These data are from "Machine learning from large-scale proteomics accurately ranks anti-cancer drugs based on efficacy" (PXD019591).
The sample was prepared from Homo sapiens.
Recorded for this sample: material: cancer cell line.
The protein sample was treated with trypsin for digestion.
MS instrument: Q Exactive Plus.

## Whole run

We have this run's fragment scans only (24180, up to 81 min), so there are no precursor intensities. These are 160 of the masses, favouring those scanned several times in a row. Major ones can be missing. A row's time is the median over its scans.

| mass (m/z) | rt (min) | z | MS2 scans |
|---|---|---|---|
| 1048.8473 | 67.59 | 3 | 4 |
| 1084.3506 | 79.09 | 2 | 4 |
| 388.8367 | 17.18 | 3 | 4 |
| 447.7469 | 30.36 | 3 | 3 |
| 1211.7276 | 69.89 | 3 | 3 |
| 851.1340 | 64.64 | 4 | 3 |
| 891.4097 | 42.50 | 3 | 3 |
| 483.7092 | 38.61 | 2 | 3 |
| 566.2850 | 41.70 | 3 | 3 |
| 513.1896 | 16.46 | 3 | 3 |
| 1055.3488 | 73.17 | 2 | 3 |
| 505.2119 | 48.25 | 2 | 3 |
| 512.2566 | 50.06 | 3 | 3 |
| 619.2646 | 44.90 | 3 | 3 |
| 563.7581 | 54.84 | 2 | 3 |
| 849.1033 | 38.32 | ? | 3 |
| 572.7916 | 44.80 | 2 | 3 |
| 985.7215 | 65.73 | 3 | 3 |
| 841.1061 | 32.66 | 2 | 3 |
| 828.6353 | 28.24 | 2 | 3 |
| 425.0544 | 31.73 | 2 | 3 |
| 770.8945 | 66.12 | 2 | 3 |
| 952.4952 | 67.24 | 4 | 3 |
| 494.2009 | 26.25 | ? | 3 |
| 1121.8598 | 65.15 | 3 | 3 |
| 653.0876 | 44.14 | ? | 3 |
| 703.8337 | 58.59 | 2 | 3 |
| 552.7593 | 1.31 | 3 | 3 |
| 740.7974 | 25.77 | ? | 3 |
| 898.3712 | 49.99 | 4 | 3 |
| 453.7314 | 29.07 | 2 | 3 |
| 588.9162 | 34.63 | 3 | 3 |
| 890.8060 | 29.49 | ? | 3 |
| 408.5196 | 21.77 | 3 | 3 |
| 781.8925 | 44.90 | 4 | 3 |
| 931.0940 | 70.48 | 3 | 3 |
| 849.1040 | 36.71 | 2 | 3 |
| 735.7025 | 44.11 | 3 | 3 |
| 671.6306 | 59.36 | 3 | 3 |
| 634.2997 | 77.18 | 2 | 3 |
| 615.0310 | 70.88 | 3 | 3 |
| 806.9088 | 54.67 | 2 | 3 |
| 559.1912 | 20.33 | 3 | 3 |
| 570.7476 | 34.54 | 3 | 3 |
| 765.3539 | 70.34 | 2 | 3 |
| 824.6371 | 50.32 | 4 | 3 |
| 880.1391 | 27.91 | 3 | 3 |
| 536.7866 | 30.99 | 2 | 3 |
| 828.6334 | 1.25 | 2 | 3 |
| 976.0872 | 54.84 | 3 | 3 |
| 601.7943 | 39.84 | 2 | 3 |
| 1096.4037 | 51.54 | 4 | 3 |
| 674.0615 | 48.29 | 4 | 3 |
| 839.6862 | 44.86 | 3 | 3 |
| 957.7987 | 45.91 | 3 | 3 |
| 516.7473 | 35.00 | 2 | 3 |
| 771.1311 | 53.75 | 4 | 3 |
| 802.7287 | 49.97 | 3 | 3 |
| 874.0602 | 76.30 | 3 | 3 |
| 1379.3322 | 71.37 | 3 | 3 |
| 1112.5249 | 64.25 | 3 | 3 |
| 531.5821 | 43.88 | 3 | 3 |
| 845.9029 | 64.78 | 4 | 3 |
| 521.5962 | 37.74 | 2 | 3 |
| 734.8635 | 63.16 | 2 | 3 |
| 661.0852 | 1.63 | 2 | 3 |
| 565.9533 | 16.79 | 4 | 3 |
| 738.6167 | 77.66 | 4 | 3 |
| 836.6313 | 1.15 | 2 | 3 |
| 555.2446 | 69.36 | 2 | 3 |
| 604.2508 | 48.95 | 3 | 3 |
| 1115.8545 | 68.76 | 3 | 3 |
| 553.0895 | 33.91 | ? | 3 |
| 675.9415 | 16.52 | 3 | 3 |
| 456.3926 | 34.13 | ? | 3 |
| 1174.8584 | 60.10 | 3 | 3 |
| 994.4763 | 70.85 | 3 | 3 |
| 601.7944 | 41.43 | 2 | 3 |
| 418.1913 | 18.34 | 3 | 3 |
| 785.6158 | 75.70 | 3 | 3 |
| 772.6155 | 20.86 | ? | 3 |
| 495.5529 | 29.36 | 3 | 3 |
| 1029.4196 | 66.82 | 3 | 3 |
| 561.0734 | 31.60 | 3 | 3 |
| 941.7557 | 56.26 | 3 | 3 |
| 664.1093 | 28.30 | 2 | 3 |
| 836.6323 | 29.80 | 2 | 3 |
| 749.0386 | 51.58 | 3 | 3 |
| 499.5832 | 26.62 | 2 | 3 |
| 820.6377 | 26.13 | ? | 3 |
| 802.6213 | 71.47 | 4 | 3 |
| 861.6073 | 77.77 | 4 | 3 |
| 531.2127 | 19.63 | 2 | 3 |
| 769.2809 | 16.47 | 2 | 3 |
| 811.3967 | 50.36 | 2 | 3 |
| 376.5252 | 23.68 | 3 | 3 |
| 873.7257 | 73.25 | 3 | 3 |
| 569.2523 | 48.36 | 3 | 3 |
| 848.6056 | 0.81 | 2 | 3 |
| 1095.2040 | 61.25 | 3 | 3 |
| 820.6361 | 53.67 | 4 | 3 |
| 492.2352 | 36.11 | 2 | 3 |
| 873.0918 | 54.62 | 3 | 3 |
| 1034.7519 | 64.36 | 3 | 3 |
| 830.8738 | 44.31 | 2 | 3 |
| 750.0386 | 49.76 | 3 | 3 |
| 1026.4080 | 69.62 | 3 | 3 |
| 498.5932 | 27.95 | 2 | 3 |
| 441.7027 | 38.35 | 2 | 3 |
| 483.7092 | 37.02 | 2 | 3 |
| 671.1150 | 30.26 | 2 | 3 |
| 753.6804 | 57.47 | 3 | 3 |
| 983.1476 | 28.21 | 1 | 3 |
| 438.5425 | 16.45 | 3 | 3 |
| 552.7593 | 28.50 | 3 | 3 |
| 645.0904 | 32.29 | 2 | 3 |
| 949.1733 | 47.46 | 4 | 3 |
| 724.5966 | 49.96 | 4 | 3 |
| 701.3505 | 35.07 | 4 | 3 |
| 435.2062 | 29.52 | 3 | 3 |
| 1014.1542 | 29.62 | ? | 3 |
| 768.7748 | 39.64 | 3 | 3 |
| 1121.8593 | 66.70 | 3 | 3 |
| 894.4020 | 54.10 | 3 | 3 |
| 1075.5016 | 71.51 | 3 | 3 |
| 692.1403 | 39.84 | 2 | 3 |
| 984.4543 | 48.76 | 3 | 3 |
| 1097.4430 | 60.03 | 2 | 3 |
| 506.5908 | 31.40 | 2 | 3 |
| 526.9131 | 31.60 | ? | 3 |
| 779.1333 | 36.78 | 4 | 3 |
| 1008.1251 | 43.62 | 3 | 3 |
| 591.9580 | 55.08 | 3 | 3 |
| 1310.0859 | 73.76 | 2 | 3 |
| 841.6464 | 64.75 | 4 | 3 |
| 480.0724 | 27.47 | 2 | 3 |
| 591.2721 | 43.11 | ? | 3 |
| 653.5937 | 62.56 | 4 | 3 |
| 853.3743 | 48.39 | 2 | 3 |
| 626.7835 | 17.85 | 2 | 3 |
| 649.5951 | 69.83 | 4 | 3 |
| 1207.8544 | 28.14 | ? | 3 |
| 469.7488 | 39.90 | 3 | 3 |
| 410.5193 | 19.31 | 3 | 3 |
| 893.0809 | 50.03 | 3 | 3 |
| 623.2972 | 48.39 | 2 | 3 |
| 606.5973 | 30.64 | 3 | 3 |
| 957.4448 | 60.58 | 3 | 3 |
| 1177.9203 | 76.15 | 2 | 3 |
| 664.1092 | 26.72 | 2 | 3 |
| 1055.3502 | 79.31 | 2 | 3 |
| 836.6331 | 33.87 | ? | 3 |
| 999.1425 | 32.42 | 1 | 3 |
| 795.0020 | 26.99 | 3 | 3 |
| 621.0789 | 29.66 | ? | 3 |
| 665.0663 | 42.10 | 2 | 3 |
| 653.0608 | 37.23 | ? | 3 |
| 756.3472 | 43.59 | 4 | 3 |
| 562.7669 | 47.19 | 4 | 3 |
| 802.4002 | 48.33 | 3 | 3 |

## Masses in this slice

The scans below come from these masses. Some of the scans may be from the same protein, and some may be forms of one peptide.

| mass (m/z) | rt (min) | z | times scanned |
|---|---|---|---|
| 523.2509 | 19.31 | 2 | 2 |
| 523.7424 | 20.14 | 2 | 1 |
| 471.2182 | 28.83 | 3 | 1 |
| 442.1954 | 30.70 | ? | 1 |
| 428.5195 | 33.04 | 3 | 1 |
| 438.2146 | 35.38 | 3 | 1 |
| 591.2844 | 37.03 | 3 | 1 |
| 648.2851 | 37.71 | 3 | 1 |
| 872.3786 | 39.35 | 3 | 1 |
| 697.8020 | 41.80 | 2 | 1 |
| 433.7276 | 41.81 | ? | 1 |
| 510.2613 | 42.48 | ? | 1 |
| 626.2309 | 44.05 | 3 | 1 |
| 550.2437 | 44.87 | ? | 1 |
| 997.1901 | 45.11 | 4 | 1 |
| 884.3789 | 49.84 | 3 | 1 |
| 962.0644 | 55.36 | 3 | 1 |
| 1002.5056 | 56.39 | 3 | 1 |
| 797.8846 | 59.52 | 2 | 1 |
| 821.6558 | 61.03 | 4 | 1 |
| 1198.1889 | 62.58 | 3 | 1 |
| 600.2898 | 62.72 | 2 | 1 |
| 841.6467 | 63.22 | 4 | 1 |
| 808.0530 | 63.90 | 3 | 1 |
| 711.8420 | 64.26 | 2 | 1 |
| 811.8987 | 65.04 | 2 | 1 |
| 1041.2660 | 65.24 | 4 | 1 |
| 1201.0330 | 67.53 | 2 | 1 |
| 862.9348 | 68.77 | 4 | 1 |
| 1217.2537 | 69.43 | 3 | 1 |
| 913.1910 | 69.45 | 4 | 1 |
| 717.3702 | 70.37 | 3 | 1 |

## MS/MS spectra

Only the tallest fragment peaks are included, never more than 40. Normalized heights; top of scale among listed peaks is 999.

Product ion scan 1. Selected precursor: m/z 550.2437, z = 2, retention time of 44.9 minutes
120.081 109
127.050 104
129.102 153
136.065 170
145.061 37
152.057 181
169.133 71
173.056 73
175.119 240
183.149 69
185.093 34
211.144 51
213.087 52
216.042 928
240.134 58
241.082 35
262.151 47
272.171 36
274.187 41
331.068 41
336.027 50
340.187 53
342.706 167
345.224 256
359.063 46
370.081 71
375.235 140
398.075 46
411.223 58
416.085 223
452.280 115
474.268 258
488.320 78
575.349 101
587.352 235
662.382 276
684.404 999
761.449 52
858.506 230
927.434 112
Labelled peaks: 145.061 = a2; 173.056 = b2; 175.119 = y1; 183.149 = PL-CO internal; 211.144 = PL internal; 216.042 = imm Y(ph); 274.187 = y2; 331.068 = DY[Phospho]-CO internal; 340.187 = PLE internal; 342.706 = y6²⁺; 345.224 = y3; 359.063 = DY[Phospho] internal; 398.075 = b3-H2O; 411.223 = PLEA internal; 416.085 = b3; 474.268 = y4; 587.352 = y5; 684.404 = y6; 927.434 = y7
Rank 1: GDY[Phospho]PLEAVR
Probability: 99%
Close rivals: none close
From: Pyruvate kinase PKM (PKM, P14618)

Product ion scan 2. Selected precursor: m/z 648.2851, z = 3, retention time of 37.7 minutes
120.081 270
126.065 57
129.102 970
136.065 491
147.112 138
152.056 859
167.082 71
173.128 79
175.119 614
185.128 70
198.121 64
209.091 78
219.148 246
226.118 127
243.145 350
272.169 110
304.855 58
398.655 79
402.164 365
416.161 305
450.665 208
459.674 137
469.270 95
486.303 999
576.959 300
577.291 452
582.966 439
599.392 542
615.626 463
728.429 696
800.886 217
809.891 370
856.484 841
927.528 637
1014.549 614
Labelled peaks: 175.119 = y1; 226.118 = b2-NH3; 243.145 = b2; 416.161 = b8-H3PO4²⁺; 459.674 = b9-H3PO4²⁺; 469.270 = y4-NH3; 486.303 = y4; 599.392 = y5; 615.626 = prec-H3PO4³⁺; 728.429 = y6; 856.484 = y7; 927.528 = y8; 1014.549 = y9
Rank 1: KNS[Phospho]TGS[Phospho]GHSAQELPTIR
Probability: 50%
Close rivals: KNS[Phospho]T[Phospho]GSGHSAQELPTIR (30%); KNST[Phospho]GS[Phospho]GHSAQELPTIR (15%)
From: Unconventional prefoldin RPB5 interactor 1 (URI1, O94763)

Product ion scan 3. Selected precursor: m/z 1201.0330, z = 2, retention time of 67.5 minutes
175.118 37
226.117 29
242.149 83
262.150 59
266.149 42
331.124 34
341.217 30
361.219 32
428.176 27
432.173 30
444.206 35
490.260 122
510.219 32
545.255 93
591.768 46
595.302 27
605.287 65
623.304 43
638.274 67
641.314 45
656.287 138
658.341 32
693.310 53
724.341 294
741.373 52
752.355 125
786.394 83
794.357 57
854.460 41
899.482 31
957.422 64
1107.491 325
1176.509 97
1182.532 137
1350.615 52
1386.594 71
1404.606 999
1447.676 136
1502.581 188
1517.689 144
Labelled peaks: 175.118 = y1; 242.149 = b2; 262.150 = y2; 331.124 = TDN internal; 341.217 = NLL internal; 361.219 = y3; 432.173 = TTDN internal; 444.206 = TDNL internal; 490.260 = y4; 605.287 = y5; 656.287 = b6-NH3; 752.355 = y6; 786.394 = b7; 899.482 = b8; 1107.491 = y9; 1176.509 = y10-H3PO4; 1404.606 = y12-H3PO4; 1502.581 = y12; 1517.689 = y13-H3PO4
Rank 1: LQTTDNLLPMS[Phospho]PEEFDEVSR
Probability: 99%
Close rivals: none close
From: Signal transducer and activator of transcription 1-alpha/beta (STAT1, P42224)

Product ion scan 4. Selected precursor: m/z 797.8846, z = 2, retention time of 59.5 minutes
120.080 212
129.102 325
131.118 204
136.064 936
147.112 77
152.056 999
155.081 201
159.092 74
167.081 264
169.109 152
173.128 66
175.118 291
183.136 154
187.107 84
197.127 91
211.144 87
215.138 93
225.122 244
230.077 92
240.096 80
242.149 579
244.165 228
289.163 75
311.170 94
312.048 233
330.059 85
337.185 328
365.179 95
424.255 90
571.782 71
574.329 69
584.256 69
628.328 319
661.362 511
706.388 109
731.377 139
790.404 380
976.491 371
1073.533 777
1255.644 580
Labelled peaks: 159.092 = imm W; 175.118 = y1; 187.107 = SV internal; 225.122 = b2-NH3; 242.149 = b2; 289.163 = y2; 424.255 = b4-H3PO4; 571.782 = y10-H3PO4²⁺; 574.329 = y5; 628.328 = y11-H3PO4²⁺; 661.362 = y6; 790.404 = y7; 976.491 = y8; 1073.533 = y9; 1255.644 = y11-H3PO4
Rank 1: LQLS[Phospho]PWESSVVNR
Probability: 99%
Close rivals: none close
From: Ensconsin (MAP7, Q14244)

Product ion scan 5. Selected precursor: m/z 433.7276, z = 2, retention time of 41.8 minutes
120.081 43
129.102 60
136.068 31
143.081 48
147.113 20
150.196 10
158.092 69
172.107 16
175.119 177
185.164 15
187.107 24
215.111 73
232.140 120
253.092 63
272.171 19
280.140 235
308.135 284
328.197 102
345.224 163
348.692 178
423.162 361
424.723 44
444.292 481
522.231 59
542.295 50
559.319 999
Labelled peaks: 158.092 = y1-NH3; 175.119 = y1; 215.111 = y2-NH3; 232.140 = y2; 328.197 = y3-NH3; 345.224 = y3; 423.162 = b3; 424.723 = prec-H2O²⁺; 444.292 = y4; 522.231 = b4
Rank 1: QLT[Phospho]VLGR
Probability: 50%
Close rivals: none close
From: Isoform 2 of Vascular endothelial growth factor receptor 2 (KDR, P35968-2), if the peptide is right

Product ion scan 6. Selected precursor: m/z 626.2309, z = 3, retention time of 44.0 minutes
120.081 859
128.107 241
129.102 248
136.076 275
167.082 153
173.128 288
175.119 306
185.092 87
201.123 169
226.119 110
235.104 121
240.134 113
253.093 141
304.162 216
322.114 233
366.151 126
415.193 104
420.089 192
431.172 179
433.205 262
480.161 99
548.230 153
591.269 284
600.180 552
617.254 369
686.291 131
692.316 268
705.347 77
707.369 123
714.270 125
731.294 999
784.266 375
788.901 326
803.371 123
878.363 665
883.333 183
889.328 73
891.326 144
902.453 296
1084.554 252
Labelled peaks: 120.081 = imm F; 167.082 = PS-H2O internal; 175.119 = y1; 185.092 = PS internal; 253.093 = b2; 304.162 = y2; 322.114 = b3-H3PO4; 366.151 = y6-H3PO4²⁺; 415.193 = y3-H2O; 420.089 = b3; 433.205 = y3; 480.161 = y7-NH3²⁺; 548.230 = y4; 600.180 = b5-H2O; 617.254 = y5-H3PO4; 731.294 = y6-H3PO4; 784.266 = b7-H2O; 803.371 = b8-H3PO4; 878.363 = y7-H3PO4; 883.333 = b8-H2O
Rank 1: DHS[Phospho]PTPSVFNS[Phospho]DEER
Probability: 98%
Close rivals: none close
From: Pre-mRNA 3'-end-processing factor FIP1 (FIP1L1, Q6UN15)

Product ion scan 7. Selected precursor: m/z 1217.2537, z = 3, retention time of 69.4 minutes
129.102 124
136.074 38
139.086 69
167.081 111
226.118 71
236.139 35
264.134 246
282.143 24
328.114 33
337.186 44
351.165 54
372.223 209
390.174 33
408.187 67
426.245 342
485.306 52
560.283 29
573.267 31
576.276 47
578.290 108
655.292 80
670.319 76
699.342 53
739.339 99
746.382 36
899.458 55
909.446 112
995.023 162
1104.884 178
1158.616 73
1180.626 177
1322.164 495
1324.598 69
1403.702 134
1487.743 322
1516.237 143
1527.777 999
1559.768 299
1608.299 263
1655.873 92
Labelled peaks: 136.074 = imm Y; 226.118 = GPA internal; 264.134 = PPS-H2O internal; 282.143 = PPS internal; 328.114 = PDD internal; 337.186 = b4-H3PO4; 426.245 = y4; 573.267 = PSGPAY internal; 578.290 = b7-H3PO4; 655.292 = PDDVLD internal; 699.342 = y7; 746.382 = b9-H3PO4; 899.458 = y9; 909.446 = b10-H3PO4; 995.023 = y19²⁺; 1104.884 = y32³⁺; 1158.616 = y22²⁺; 1180.626 = y12; 1322.164 = y25²⁺; 1403.702 = y26²⁺; 1487.743 = y28²⁺; 1527.777 = y15; 1559.768 = y30²⁺; 1608.299 = y31²⁺; 1655.873 = y16
Rank 1: VAS[Phospho]PPSGPAYPDDVLDYGLKPYSPLASLSGEPPGR
Probability: 90%
Close rivals: none close
From: Nuclear factor of activated T-cells, cytoplasmic 2 (NFATC2, Q13469)

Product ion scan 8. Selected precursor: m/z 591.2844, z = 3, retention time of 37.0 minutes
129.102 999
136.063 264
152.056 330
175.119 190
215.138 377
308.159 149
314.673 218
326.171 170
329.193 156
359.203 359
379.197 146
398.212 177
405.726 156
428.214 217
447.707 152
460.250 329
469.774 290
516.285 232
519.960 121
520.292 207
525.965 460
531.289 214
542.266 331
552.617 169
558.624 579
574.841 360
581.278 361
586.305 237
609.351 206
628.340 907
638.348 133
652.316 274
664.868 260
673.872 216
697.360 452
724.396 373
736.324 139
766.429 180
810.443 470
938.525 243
Labelled peaks: 175.119 = y1; 314.673 = y6²⁺; 359.203 = y3; 405.726 = y8-H3PO4²⁺; 428.214 = b4-H3PO4; 460.250 = y4; 469.774 = y9-H3PO4²⁺; 531.289 = y5; 558.624 = prec-H3PO4³⁺; 574.841 = y11-H3PO4²⁺; 628.340 = y6; 638.348 = b6-H3PO4; 697.360 = y7-H3PO4; 736.324 = b6; 810.443 = y8-H3PO4
Rank 1: KTES[Phospho]PIKLS[Phospho]PATPSR
Probability: 80%
Close rivals: KT[Phospho]ESPIKLS[Phospho]PATPSR (15%)
From: ATPase MORC2 (MORC2, Q9Y6X9)

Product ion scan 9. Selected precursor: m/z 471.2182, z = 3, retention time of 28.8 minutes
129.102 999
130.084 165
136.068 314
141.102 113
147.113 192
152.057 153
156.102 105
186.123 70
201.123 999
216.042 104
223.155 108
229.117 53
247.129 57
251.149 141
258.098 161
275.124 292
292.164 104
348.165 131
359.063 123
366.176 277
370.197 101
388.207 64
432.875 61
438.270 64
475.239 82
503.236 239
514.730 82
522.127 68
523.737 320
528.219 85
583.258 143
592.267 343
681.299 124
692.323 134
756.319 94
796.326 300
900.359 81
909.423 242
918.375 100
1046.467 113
Labelled peaks: 129.102 = y1-H2O; 130.084 = y1-NH3; 147.113 = y1; 201.123 = a2; 216.042 = imm Y(ph); 223.155 = IH-CO internal; 229.117 = b2; 247.129 = HH-CO internal; 251.149 = IH internal; 275.124 = HH internal; 292.164 = YK internal; 348.165 = b3-H2O; 359.063 = DY[Phospho] internal; 366.176 = b3; 388.207 = IHH internal; 432.875 = y9³⁺; 438.270 = y3; 475.239 = a4; 503.236 = b4; 514.730 = y7-H2O²⁺; 522.127 = DY[Phospho]Y internal; 523.737 = y7²⁺; 583.258 = y8-H2O²⁺; 592.267 = y8²⁺; 681.299 = y4; 796.326 = y5; 1046.467 = y7
Rank 1: DIHHIDY[Phospho]YKK
Probability: 95%
Close rivals: none close
From: Fibroblast growth factor receptor 1 (FGFR1, P11362)

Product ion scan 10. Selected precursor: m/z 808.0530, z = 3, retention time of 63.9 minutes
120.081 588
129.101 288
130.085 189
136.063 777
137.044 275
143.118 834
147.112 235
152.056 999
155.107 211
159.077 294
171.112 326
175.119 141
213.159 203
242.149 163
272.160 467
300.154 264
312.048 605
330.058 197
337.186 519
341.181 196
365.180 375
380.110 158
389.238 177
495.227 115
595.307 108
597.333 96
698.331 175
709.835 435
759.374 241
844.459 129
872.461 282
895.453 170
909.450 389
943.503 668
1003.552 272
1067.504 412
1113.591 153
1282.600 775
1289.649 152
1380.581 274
Labelled peaks: 129.101 = y1-H2O; 130.085 = y1-NH3; 147.112 = y1; 159.077 = b2; 242.149 = GIA internal; 272.160 = b3; 300.154 = LDA internal; 389.238 = y3; 597.333 = y5; 1067.504 = y10-H3PO4; 1282.600 = y12-H3PO4; 1380.581 = y12
Rank 1: TGIASSILDAISQGSES[Phospho]QHALEK
Probability: 45%
Close rivals: TGIASSILDAISQGS[Phospho]ESQHALEK (40%)
From: Ribonucleoprotein PTB-binding 2 (RAVER2, Q9HCJ3)

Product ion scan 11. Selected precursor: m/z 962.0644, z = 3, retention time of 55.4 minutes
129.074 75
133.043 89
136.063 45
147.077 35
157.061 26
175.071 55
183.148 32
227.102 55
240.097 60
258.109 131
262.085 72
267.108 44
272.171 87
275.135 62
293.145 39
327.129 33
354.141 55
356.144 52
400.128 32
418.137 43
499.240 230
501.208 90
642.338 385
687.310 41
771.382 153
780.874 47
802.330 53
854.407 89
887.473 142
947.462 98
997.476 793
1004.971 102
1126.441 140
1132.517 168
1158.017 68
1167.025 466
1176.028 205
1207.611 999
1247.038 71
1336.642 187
Labelled peaks: 133.043 = imm C(cam); 147.077 = a2; 157.061 = b2-H2O; 175.071 = b2; 227.102 = EP internal; 258.109 = b3-H2O; 262.085 = TC[Carbamidomethyl] internal; 267.108 = HE internal; 272.171 = y2; 354.141 = SHE internal; 356.144 = PEE internal; 418.137 = b4-H2O; 499.240 = y8²⁺; 501.208 = FSHE internal; 642.338 = y5; 771.382 = y6; 780.874 = y13²⁺; 854.407 = y14²⁺; 947.462 = y16²⁺; 997.476 = y8; 1004.971 = y17²⁺; 1132.517 = y20-H3PO4²⁺; 1176.028 = y21-H3PO4²⁺; 1207.611 = y10; 1336.642 = y11
Rank 1: SSTC[Carbamidomethyl]SS[Phospho]GEDSVFSHEPLPEEPC[Carbamidomethyl]LPR
Probability: 95%
Close rivals: none close
From: Fibroblast growth factor receptor 1 (FGFR1, P11362)

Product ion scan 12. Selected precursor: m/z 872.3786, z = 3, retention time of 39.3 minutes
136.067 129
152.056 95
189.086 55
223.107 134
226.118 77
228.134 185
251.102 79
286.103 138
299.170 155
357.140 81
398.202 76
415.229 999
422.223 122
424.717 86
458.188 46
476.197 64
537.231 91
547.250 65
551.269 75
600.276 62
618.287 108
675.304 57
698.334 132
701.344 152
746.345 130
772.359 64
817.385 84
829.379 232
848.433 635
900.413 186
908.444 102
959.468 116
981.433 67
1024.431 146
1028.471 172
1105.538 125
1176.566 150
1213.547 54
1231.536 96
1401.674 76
Labelled peaks: no ion series assigned
Rank 1: none found

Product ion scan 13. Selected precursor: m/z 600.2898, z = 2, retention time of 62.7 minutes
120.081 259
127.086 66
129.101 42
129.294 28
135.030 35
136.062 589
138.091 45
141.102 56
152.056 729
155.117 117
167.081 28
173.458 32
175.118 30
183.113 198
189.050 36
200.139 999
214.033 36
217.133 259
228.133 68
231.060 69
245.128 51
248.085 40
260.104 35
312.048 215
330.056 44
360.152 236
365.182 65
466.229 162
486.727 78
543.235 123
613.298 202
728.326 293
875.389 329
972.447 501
Labelled peaks: no ion series assigned
Rank 1: none found

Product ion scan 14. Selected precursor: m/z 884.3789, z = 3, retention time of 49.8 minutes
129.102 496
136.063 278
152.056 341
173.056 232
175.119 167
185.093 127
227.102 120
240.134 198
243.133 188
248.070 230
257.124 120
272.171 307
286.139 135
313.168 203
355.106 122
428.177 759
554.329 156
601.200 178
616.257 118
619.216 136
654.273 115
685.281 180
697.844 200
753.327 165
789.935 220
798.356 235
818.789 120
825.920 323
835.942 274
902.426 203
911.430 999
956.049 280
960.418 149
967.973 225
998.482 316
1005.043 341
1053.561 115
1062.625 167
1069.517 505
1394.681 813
Labelled peaks: 173.056 = DG internal; 175.119 = y1; 185.093 = PS internal; 227.102 = PE internal; 248.070 = b2; 257.124 = GQA internal; 428.177 = PSQD internal; 601.200 = b6-H2O; 616.257 = y5; 619.216 = b6; 654.273 = PSQDPE internal; 685.281 = y6-H3PO4; 697.844 = y13-H3PO4²⁺; 911.430 = y17-H3PO4²⁺; 960.418 = y17²⁺; 967.973 = y18-H3PO4²⁺; 998.482 = y9-H3PO4; 1069.517 = y10-H3PO4; 1394.681 = y13-H3PO4
Rank 1: SC[Carbamidomethyl]DGQALPSQDPEVALSLS[Phospho]C[Carbamidomethyl]GHSR
Probability: 85%
Close rivals: none close
From: Ubiquitin carboxyl-terminal hydrolase 34 (USP34, Q70CQ2)

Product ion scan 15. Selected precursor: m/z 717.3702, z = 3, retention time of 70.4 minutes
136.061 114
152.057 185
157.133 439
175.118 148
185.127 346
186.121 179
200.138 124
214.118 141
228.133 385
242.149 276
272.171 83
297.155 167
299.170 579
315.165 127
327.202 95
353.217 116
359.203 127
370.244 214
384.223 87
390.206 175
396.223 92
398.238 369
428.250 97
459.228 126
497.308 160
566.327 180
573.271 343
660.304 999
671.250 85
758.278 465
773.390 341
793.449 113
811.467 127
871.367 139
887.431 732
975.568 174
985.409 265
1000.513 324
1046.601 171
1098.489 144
Labelled peaks: 157.133 = a2; 175.118 = y1; 185.127 = b2; 200.138 = LN-CO internal; 214.118 = NV internal; 228.133 = LN internal; 242.149 = LQ internal; 297.155 = VQS-H2O internal; 299.170 = b3; 315.165 = VQS internal; 327.202 = LNV internal; 370.244 = a4; 390.206 = y3; 398.238 = b4; 428.250 = QSVL internal; 459.228 = y4-H3PO4; 497.308 = b5; 573.271 = y5-H3PO4; 660.304 = y6-H3PO4; 671.250 = y5; 758.278 = y6; 773.390 = y7-H3PO4; 793.449 = b8-H2O; 811.467 = b8; 871.367 = y7; 887.431 = y8-H3PO4; 985.409 = y8; 1000.513 = y9-H3PO4; 1098.489 = y9
Rank 1: ALNVVQSVLQINLSNS[Phospho]TNR
Probability: 95%
Close rivals: ALNVVQSVLQINLSNST[Phospho]NR (5%)
From: Nucleolar protein 8 (NOL8, Q76FK4)

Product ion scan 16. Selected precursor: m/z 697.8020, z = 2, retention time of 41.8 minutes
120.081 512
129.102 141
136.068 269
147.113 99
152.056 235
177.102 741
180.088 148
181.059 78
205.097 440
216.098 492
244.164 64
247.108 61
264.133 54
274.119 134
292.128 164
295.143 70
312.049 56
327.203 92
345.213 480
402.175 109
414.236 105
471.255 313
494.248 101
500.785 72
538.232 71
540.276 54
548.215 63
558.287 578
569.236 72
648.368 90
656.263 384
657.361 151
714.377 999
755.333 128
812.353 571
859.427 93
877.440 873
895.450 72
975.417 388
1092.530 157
Labelled peaks: 120.081 = imm F; 129.102 = y1-H2O; 147.113 = y1; 177.102 = a2; 205.097 = b2; 216.098 = SQ internal; 264.133 = a3; 274.119 = b3-H2O; 292.128 = b3; 327.203 = y3-H2O; 345.213 = y3; 402.175 = b4-H2O; 414.236 = y4-H3PO4; 471.255 = y5-H3PO4; 558.287 = y6-H3PO4; 569.236 = y5; 656.263 = y6; 657.361 = y7-H3PO4; 714.377 = y8-H3PO4; 755.333 = y7; 812.353 = y8; 877.440 = y9-H3PO4; 975.417 = y9; 1092.530 = y11-H3PO4
Rank 1: GFSQYGVSGS[Phospho]PTK
Probability: 98%
Close rivals: none close
From: GATOR2 complex protein MIOS (MIOS, Q9NXC5)

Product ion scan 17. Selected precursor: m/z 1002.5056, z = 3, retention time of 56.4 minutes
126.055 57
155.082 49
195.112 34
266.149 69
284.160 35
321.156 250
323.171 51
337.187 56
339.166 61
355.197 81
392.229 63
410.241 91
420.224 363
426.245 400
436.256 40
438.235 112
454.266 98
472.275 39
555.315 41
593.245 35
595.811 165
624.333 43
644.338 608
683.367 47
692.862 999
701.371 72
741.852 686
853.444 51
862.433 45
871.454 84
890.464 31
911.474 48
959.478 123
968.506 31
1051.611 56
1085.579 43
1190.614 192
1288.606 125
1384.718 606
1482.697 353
Labelled peaks: no ion series assigned
Rank 1: unknown

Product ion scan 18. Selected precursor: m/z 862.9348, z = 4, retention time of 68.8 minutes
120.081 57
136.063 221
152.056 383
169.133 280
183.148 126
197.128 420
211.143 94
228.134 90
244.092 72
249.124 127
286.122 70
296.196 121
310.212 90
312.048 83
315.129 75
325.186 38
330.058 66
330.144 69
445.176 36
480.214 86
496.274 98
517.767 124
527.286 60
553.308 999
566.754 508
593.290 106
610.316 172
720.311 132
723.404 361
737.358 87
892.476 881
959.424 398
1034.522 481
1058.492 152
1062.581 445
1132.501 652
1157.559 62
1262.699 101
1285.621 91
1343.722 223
Labelled peaks: 169.133 = PV-CO internal; 183.148 = IP-CO internal; 197.128 = PV internal; 211.143 = IP internal; 228.134 = VQ internal; 244.092 = NE internal; 286.122 = b3-H2O; 296.196 = PVV internal; 310.212 = IPV internal; 315.129 = AEN internal; 325.186 = VQP internal; 496.274 = PVVAE internal; 517.767 = y10-H3PO4²⁺; 553.308 = y5; 566.754 = y10²⁺; 610.316 = PVVAEN internal; 720.311 = y6; 737.358 = y7-H3PO4; 959.424 = b9; 1034.522 = y10-H3PO4; 1058.492 = b10; 1132.501 = y10; 1157.559 = b11; 1285.621 = b12; 1343.722 = y13-H3PO4
Rank 1: ATMAQNENVVVQPVVAENIPVIPLSDS[Phospho]PPPSR
Probability: 90%
Close rivals: none close
From: NK-tumor recognition protein (NKTR, P30414)

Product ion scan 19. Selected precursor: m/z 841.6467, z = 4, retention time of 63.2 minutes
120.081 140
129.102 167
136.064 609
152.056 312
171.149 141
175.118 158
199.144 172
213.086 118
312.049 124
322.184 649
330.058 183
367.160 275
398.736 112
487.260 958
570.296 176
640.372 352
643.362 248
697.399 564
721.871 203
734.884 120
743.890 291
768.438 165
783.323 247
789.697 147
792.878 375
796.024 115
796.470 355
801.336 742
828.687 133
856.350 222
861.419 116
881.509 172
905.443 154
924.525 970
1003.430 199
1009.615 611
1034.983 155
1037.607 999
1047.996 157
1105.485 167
Labelled peaks: 120.081 = b2-NH3²⁺; 171.149 = VV-CO internal; 175.118 = y1; 199.144 = VV internal; 367.160 = PPGD internal; 398.736 = b8²⁺; 487.260 = y5; 570.296 = y6-H3PO4; 640.372 = b6; 697.399 = b7; 796.470 = b8; 856.350 = y8; 905.443 = y9-H3PO4; 924.525 = b9; 1003.430 = y9; 1009.615 = a10; 1037.607 = b10
Rank 1: RVVLGDGVQLPPGDYSTT[Phospho]PGGTLFSTT[Phospho]PGGTR
Probability: 35%
Close rivals: RVVLGDGVQLPPGDYS[Phospho]TTPGGTLFSTT[Phospho]PGGTR (15%); RVVLGDGVQLPPGDYSTTPGGT[Phospho]LFSTT[Phospho]PGGTR (10%); RVVLGDGVQLPPGDY[Phospho]STTPGGTLFSTT[Phospho]PGGTR (10%)
From: Eukaryotic translation initiation factor 4E-binding protein 1 (EIF4EBP1, Q13541), if the peptide is right

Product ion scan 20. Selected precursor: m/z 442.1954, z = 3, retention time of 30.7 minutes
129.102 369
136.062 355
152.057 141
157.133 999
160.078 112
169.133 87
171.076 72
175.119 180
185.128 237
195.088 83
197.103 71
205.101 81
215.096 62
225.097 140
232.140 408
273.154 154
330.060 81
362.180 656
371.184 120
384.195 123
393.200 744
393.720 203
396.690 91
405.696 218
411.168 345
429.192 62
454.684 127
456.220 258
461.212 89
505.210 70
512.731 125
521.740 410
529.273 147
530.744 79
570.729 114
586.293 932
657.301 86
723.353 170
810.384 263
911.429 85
Labelled peaks: 157.133 = a2; 175.119 = y1; 185.128 = b2; 195.088 = HG internal; 197.103 = SH-CO internal; 225.097 = SH internal; 232.140 = y2; 362.180 = y7-H3PO4²⁺; 405.696 = y8-H3PO4²⁺; 411.168 = y7²⁺; 454.684 = y8²⁺; 456.220 = y9-H3PO4²⁺; 505.210 = y9²⁺; 521.740 = y10-H3PO4²⁺; 529.273 = y5-H3PO4; 570.729 = y10²⁺; 586.293 = y6-H3PO4; 723.353 = y7-H3PO4; 810.384 = y8-H3PO4; 911.429 = y9-H3PO4
Rank 1: ALMTSHGS[Phospho]VEGR
Probability: 99%
Close rivals: none close
From: Protein ECT2 (ECT2, Q9H8V3)

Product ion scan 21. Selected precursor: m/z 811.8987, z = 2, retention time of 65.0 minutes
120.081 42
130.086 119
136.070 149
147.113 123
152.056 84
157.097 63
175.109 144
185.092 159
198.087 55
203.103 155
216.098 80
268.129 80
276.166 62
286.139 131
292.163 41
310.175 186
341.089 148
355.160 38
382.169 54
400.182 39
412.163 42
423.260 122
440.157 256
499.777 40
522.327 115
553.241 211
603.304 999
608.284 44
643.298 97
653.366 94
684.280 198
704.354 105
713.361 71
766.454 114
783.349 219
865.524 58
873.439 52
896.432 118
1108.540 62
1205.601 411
Labelled peaks: 130.086 = y1-NH3; 147.113 = y1; 175.109 = a2; 185.092 = b2-H2O; 198.087 = TN-H2O internal; 203.103 = b2; 216.098 = TN internal; 286.139 = b3-H2O; 292.163 = y2-H2O; 310.175 = y2; 341.089 = PY[Phospho] internal; 400.182 = b4-H2O; 423.260 = y3; 440.157 = PY[Phospho]V internal; 522.327 = y4; 553.241 = PY[Phospho]VL internal; 603.304 = y9²⁺; 653.366 = y5; 684.280 = PY[Phospho]VLM internal; 766.454 = y6; 783.349 = PY[Phospho]VLMV internal; 865.524 = y7; 1108.540 = y8; 1205.601 = y9
Rank 1: TTTNPY[Phospho]VLMVLYK
Probability: 99%
Close rivals: none close
From: Lymphocyte cytosolic protein 2 (LCP2, Q13094)

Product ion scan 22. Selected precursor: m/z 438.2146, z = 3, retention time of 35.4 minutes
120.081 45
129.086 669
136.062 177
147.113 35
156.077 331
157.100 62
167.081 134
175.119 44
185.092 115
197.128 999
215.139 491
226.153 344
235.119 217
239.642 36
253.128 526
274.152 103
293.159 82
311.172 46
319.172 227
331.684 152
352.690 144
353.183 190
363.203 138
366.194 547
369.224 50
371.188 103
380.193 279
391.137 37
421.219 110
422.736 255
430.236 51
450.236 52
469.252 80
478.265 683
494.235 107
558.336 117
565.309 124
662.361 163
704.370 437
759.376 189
Labelled peaks: 156.077 = y1; 215.139 = a2; 235.119 = y2-H2O; 239.642 = y4²⁺; 253.128 = y2; 274.152 = y5-H2O²⁺; 331.684 = y6²⁺; 353.183 = b3-H2O; 366.194 = y7-H3PO4²⁺; 371.188 = b3; 422.736 = y8-H3PO4²⁺; 565.309 = y5; 662.361 = y6
Rank 1: EIQIS[Phospho]PSPKPH
Probability: 99%
Close rivals: none close
From: F-BAR and double SH3 domains protein 2 (FCHSD2, O94868)

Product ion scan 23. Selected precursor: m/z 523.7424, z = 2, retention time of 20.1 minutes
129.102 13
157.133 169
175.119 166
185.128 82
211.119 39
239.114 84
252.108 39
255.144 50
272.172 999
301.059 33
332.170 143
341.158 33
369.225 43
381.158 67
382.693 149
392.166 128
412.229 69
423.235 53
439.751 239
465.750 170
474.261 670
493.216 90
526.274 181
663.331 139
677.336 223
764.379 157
Labelled peaks: 157.133 = a2; 175.119 = y1; 185.128 = b2; 211.119 = TH-CO internal; 239.114 = TH internal; 252.108 = HN internal; 255.144 = y2-NH3; 272.172 = y2; 332.170 = y6-H3PO4²⁺; 381.158 = y6²⁺; 382.693 = y7-H3PO4²⁺; 412.229 = y4-H3PO4; 423.235 = b4; 526.274 = y5-H3PO4; 663.331 = y6-H3PO4; 677.336 = b7-H3PO4; 764.379 = y7-H3PO4
Rank 1: ALTHNGT[Phospho]PR
Probability: 99%
Close rivals: none close
From: Ras-related GTP-binding protein C (RRAGC, Q9HB90)

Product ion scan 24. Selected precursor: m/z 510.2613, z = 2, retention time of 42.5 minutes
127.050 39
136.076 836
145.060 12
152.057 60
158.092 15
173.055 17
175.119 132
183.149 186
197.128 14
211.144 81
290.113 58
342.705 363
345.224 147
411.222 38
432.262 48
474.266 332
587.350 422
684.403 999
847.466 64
Against scan 1, the neutral mass is about 79.96 Da lighter. Recurring here: scan 1's b2, y1, y3, y4, y5, y6 and y6²⁺. Moved by the same mass: scan 1's y7 to 847.466.
Labelled peaks: 136.076 = imm Y; 145.060 = a2; 158.092 = y1-NH3; 173.055 = b2; 175.119 = y1; 183.149 = PL-CO internal; 211.144 = PL internal; 342.705 = y6²⁺; 345.224 = y3; 411.222 = PLEA internal; 474.266 = y4; 587.350 = y5; 684.403 = y6; 847.466 = y7
Rank 1: GDYPLEAVR
Probability: 99%
Close rivals: none close
From: Pyruvate kinase PKM (PKM, P14618)

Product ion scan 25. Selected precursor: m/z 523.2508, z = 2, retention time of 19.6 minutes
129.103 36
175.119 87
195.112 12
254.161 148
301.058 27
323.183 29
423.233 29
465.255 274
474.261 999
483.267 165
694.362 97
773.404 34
Labelled peaks: 175.119 = y1; 254.161 = b2; 465.255 = b4; 474.261 = prec-H3PO4²⁺; 483.267 = y5-H3PO4; 694.362 = y7-H3PO4; 773.404 = b8-H3PO4
Rank 1: RPNPAPGT[Phospho]R
Probability: 60%
Close rivals: none close
From: Leucine-rich repeat protein SHOC-2 (SHOC2, Q9UQ13), if the peptide is right

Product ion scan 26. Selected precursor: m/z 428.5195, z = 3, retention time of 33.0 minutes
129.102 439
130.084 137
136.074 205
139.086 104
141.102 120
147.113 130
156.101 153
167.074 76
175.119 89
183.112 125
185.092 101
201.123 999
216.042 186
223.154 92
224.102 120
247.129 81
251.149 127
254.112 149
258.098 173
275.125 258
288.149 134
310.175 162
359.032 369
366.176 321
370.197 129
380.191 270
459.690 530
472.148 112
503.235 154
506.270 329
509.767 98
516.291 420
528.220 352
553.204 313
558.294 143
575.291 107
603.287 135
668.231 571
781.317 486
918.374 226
Relative to scan 9, the neutral mass is about 128.10 Da lighter. Shared peaks include scan 9's b3, b4 and y1. Moved by the same mass, divided by the ion's charge: that scan's y3 to 310.175 (y2 here), y4 to 553.204 (y3 here), y5 to 668.231 (y4 here), y7 to 918.374 (y6 here), y7²⁺ to 459.690 (y6²⁺ here).
Labelled peaks: 129.102 = y1-H2O; 130.084 = y1-NH3; 136.074 = imm Y; 147.113 = y1; 201.123 = a2; 216.042 = imm Y(ph); 223.154 = IH-CO internal; 247.129 = HH-CO internal; 251.149 = IH internal; 275.125 = HH internal; 310.175 = y2; 366.176 = b3; 459.690 = y6²⁺; 472.148 = IDY[Phospho] internal; 503.235 = b4; 528.220 = y7²⁺; 553.204 = y3; 668.231 = y4; 781.317 = y5; 918.374 = y6
Rank 1: DIHHIDY[Phospho]YK
Probability: 98%
Close rivals: none close
From: Fibroblast growth factor receptor 1 (FGFR1, P11362)

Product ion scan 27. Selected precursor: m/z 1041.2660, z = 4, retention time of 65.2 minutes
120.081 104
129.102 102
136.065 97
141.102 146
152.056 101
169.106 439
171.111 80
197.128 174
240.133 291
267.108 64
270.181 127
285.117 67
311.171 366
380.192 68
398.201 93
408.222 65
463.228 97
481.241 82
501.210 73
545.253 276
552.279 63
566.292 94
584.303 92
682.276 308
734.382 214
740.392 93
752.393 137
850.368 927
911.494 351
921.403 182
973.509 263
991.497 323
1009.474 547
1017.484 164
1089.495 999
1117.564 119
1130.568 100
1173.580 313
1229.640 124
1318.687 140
Labelled peaks: 120.081 = imm F; 129.102 = y1-H2O; 171.111 = b2; 197.128 = PV internal; 240.133 = APA internal; 270.181 = b3; 311.171 = PVN internal; 398.201 = PVNS internal; 408.222 = PAAPA internal; 545.253 = y11²⁺; 584.303 = y6-H3PO4; 682.276 = y6; 752.393 = y8-H3PO4; 850.368 = y8; 921.403 = y9; 1017.484 = b9; 1089.495 = y11; 1130.568 = b10; 1229.640 = b11
Rank 1: GLVMQC[Carbamidomethyl]SQLLVKPISADQMFVSAPVNSTAPAAPAPSSS[Phospho]PK
Probability: 40%
Close rivals: GLVMQC[Carbamidomethyl]SQLLVKPISADQMFVSAPVNSTAPAAPAPSS[Phospho]SPK (10%); GLVMQC[Carbamidomethyl]SQLLVKPISADQMFVSAPVNSTAPAAPAPS[Phospho]SSPK (5%)
From: Zinc finger protein 592 (ZNF592, Q92610), if the peptide is right

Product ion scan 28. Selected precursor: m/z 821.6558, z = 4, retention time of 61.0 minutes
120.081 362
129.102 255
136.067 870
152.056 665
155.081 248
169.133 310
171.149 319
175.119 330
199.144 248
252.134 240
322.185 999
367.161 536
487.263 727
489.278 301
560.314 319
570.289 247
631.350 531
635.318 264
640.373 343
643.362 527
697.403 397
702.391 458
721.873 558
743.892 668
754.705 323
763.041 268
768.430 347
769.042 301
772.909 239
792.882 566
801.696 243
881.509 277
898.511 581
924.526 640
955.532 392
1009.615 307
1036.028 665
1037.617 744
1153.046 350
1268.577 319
Labelled peaks: 120.081 = b2-NH3²⁺; 175.119 = y1; 252.134 = PPG internal; 367.161 = PPGD internal; 487.263 = y5; 570.289 = y6-H3PO4; 640.373 = b6; 697.403 = b7; 702.391 = b14²⁺; 924.526 = b9; 1009.615 = a10; 1037.617 = b10
Rank 1: RVVLGDGVQLPPGDYSTTPGGTLFSTT[Phospho]PGGTR
Probability: 30%
Close rivals: RVVLGDGVQLPPGDY[Phospho]STTPGGTLFSTTPGGTR (30%); RVVLGDGVQLPPGDYSTT[Phospho]PGGTLFSTTPGGTR (10%); RVVLGDGVQLPPGDYSTTPGGTLFS[Phospho]TTPGGTR (5%)
From: Eukaryotic translation initiation factor 4E-binding protein 1 (EIF4EBP1, Q13541), if the peptide is right

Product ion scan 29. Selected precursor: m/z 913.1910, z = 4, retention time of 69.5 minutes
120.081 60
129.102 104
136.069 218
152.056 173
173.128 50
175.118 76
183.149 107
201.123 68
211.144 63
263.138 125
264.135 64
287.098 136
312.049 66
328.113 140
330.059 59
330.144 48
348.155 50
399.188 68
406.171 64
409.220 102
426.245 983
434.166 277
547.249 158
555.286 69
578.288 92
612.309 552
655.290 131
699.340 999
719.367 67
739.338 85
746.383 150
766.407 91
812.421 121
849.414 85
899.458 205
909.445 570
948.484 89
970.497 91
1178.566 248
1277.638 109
Same neutral mass as scan 7, at another charge and at about the same time. Shared peaks include that scan's y4, y7 and y9.
Labelled peaks: 173.128 = SL-CO internal; 175.118 = y1; 183.149 = PL-CO internal; 201.123 = SL internal; 211.144 = PL internal; 328.113 = PDD internal; 330.144 = PYS-H2O internal; 348.155 = PYS internal; 409.220 = y4-NH3; 426.245 = y4; 555.286 = y5; 578.288 = b7-H3PO4; 612.309 = y6; 655.290 = PDDVLD internal; 699.340 = y7; 746.383 = b9-H3PO4; 812.421 = y8; 899.458 = y9; 909.445 = b10-H3PO4; 970.497 = y10
Rank 1: VAS[Phospho]PPSGPAYPDDVLDYGLKPYSPLASLSGEPPGR
Probability: 65%
Close rivals: VASPPS[Phospho]GPAYPDDVLDYGLKPYSPLASLSGEPPGR (20%)
From: Nuclear factor of activated T-cells, cytoplasmic 2 (NFATC2, Q13469)

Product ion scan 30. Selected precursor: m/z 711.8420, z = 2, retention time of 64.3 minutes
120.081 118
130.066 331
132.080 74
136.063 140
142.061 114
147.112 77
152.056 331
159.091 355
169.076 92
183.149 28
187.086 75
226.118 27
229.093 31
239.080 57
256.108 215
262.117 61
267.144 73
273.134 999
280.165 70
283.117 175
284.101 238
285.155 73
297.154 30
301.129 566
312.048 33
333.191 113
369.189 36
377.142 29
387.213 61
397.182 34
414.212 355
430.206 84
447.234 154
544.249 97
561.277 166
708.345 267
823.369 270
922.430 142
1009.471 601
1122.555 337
Labelled peaks: 120.081 = imm F; 147.112 = y1; 159.091 = imm W; 229.093 = NN internal; 262.117 = FN internal; 273.134 = a2; 283.117 = b2-H2O; 284.101 = b2-NH3; 301.129 = b2; 333.191 = y2; 377.142 = DFN internal; 397.182 = b3-NH3; 414.212 = b3; 430.206 = y3-NH3; 447.234 = y3; 544.249 = y4-NH3; 561.277 = y4; 708.345 = y5; 823.369 = y6; 922.430 = y7; 1009.471 = y8; 1122.555 = y9
Rank 1: NWLSVDFNNWK
Probability: 99%
Close rivals: none close
From: Prostaglandin E synthase 3 (PTGES3, Q15185)

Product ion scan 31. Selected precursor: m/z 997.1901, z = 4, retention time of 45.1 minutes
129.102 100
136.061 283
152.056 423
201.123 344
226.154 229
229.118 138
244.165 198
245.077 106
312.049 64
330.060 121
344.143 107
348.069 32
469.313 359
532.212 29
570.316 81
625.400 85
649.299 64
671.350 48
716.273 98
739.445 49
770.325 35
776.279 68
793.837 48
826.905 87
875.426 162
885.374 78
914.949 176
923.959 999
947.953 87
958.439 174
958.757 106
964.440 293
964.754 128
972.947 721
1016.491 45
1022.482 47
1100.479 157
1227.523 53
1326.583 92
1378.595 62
Labelled peaks: 129.102 = y1-H2O; 201.123 = a2; 226.154 = y2-H2O; 229.118 = b2; 244.165 = y2; 245.077 = DE internal; 344.143 = b3; 469.313 = y4; 532.212 = PPS[Phospho]GI internal; 625.400 = y6; 716.273 = b6; 739.445 = y7; 826.905 = y16-H3PO4²⁺; 875.426 = y17-H3PO4²⁺; 885.374 = b15²⁺; 923.959 = y18-H3PO4²⁺; 964.440 = y18-NH3²⁺; 972.947 = y18²⁺; 1016.491 = y20-H3PO4²⁺; 1100.479 = b9; 1326.583 = b11
Rank 1: DLDENEVERPEEENASANPPS[Phospho]GIEDETAENGVPKPK
Probability: 55%
Close rivals: DLDENEVERPEEENASANPPSGIEDET[Phospho]AENGVPKPK (35%)
From: Pre-mRNA 3'-end-processing factor FIP1 (FIP1L1, Q6UN15)

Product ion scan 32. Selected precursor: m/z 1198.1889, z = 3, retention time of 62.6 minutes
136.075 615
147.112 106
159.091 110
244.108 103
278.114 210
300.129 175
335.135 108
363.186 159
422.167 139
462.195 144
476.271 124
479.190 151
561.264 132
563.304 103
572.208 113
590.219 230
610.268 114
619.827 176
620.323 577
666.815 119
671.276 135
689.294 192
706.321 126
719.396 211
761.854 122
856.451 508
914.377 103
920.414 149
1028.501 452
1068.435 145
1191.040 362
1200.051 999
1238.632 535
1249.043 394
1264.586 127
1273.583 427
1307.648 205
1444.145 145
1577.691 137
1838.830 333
Labelled peaks: 136.075 = imm Y; 147.112 = y1; 159.091 = imm W; 244.108 = GW internal; 278.114 = YN internal; 300.129 = NGQ internal; 335.135 = YNG internal; 363.186 = y3; 422.167 = b4; 462.195 = PSNY internal; 476.271 = y4; 479.190 = b5; 561.264 = PSNYV internal; 563.304 = y5; 590.219 = b6-NH3; 619.827 = y12²⁺; 620.323 = y6; 689.294 = b7-NH3; 706.321 = b7; 719.396 = y7; 856.451 = y8; 1028.501 = y10; 1200.051 = y23-H3PO4²⁺; 1238.632 = y12; 1249.043 = y23²⁺; 1273.583 = y24-H3PO4²⁺; 1307.648 = y13-H3PO4; 1444.145 = y26²⁺; 1577.691 = y15; 1838.830 = y18-H3PO4
Rank 1: GSYNGQVGWFPSNYVTEEGDS[Phospho]PLGDHVGSLSEK
Probability: 98%
Close rivals: none close
From: SH2/SH3 adapter protein NCK1 (NCK1, P16333)

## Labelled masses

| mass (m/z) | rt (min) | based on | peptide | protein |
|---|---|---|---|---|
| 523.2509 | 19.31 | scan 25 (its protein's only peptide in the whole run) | RPNPAPGT[Phospho]R (uncertain) | SHOC2, if the peptide is right (rests on one peptide) |
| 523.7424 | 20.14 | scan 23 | ALTHNGT[Phospho]PR | RRAGC |
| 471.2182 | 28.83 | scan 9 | DIHHIDY[Phospho]YKK | FGFR1 |
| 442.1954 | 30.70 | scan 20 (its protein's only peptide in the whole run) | ALMTSHGS[Phospho]VEGR | ECT2 (rests on one peptide) |
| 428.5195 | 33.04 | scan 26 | DIHHIDY[Phospho]YK | FGFR1 |
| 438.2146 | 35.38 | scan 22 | EIQIS[Phospho]PSPKPH | FCHSD2 |
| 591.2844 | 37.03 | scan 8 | KTES[Phospho]PIKLS[Phospho]PATPSR (site uncertain) | MORC2 |
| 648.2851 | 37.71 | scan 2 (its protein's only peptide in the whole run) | KNS[Phospho]TGS[Phospho]GHSAQELPTIR (site uncertain) | URI1 (rests on one peptide) |
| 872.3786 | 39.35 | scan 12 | not assigned | - |
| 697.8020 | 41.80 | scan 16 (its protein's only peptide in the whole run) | GFSQYGVSGS[Phospho]PTK | MIOS (rests on one peptide) |
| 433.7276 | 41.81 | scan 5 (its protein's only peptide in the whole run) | QLT[Phospho]VLGR (uncertain) | KDR, if the peptide is right (rests on one peptide) |
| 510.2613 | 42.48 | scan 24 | GDYPLEAVR | PKM |
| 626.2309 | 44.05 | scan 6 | DHS[Phospho]PTPSVFNS[Phospho]DEER | FIP1L1 |
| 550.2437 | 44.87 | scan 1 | GDY[Phospho]PLEAVR | PKM |
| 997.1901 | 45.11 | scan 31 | DLDENEVERPEEENASANPPS[Phospho]GIEDETAENGVPKPK (site uncertain) | FIP1L1 |
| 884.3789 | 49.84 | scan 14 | SC[Carbamidomethyl]DGQALPSQDPEVALSLS[Phospho]C[Carbamidomethyl]GHSR | USP34 |
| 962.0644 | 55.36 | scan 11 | SSTC[Carbamidomethyl]SS[Phospho]GEDSVFSHEPLPEEPC[Carbamidomethyl]LPR | FGFR1 |
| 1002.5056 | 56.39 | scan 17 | not assigned | - |
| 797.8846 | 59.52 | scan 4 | LQLS[Phospho]PWESSVVNR | MAP7 |
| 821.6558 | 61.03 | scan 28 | RVVLGDGVQLPPGDYSTTPGGTLFSTT[Phospho]PGGTR (only a guess) | EIF4EBP1, if the peptide is right |
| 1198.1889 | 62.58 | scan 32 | GSYNGQVGWFPSNYVTEEGDS[Phospho]PLGDHVGSLSEK | NCK1 |
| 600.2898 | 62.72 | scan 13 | not assigned | - |
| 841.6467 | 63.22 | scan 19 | RVVLGDGVQLPPGDYSTT[Phospho]PGGTLFSTT[Phospho]PGGTR (only a guess) | EIF4EBP1, if the peptide is right |
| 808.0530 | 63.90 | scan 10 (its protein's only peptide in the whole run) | TGIASSILDAISQGSES[Phospho]QHALEK (site uncertain) | RAVER2 (rests on one peptide) |
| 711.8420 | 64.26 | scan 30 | NWLSVDFNNWK | PTGES3 |
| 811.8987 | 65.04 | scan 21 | TTTNPY[Phospho]VLMVLYK | LCP2 |
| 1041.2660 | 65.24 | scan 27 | GLVMQC[Carbamidomethyl]SQLLVKPISADQMFVSAPVNSTAPAAPAPSSS[Phospho]PK (only a guess) | ZNF592, if the peptide is right |
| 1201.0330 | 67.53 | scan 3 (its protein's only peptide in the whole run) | LQTTDNLLPMS[Phospho]PEEFDEVSR | STAT1 (rests on one peptide) |
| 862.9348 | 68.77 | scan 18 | ATMAQNENVVVQPVVAENIPVIPLSDS[Phospho]PPPSR | NKTR |
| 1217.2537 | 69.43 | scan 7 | VAS[Phospho]PPSGPAYPDDVLDYGLKPYSPLASLSGEPPGR | NFATC2 |
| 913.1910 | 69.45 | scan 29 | VAS[Phospho]PPSGPAYPDDVLDYGLKPYSPLASLSGEPPGR (site uncertain) | NFATC2 |
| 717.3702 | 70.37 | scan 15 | ALNVVQSVLQINLSNS[Phospho]TNR (site uncertain) | NOL8 |

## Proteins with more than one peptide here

- Scans 6 and 31: 2 peptides of Pre-mRNA 3'-end-processing factor FIP1 (FIP1L1, Q6UN15). These scans cover residues 42-77 and 490-504 of its 594 residues.
- Scans 9, 11 and 26: 3 peptides of Fibroblast growth factor receptor 1 (FGFR1, P11362). These scans cover residues 647-656 and 785-809 of its 822 residues.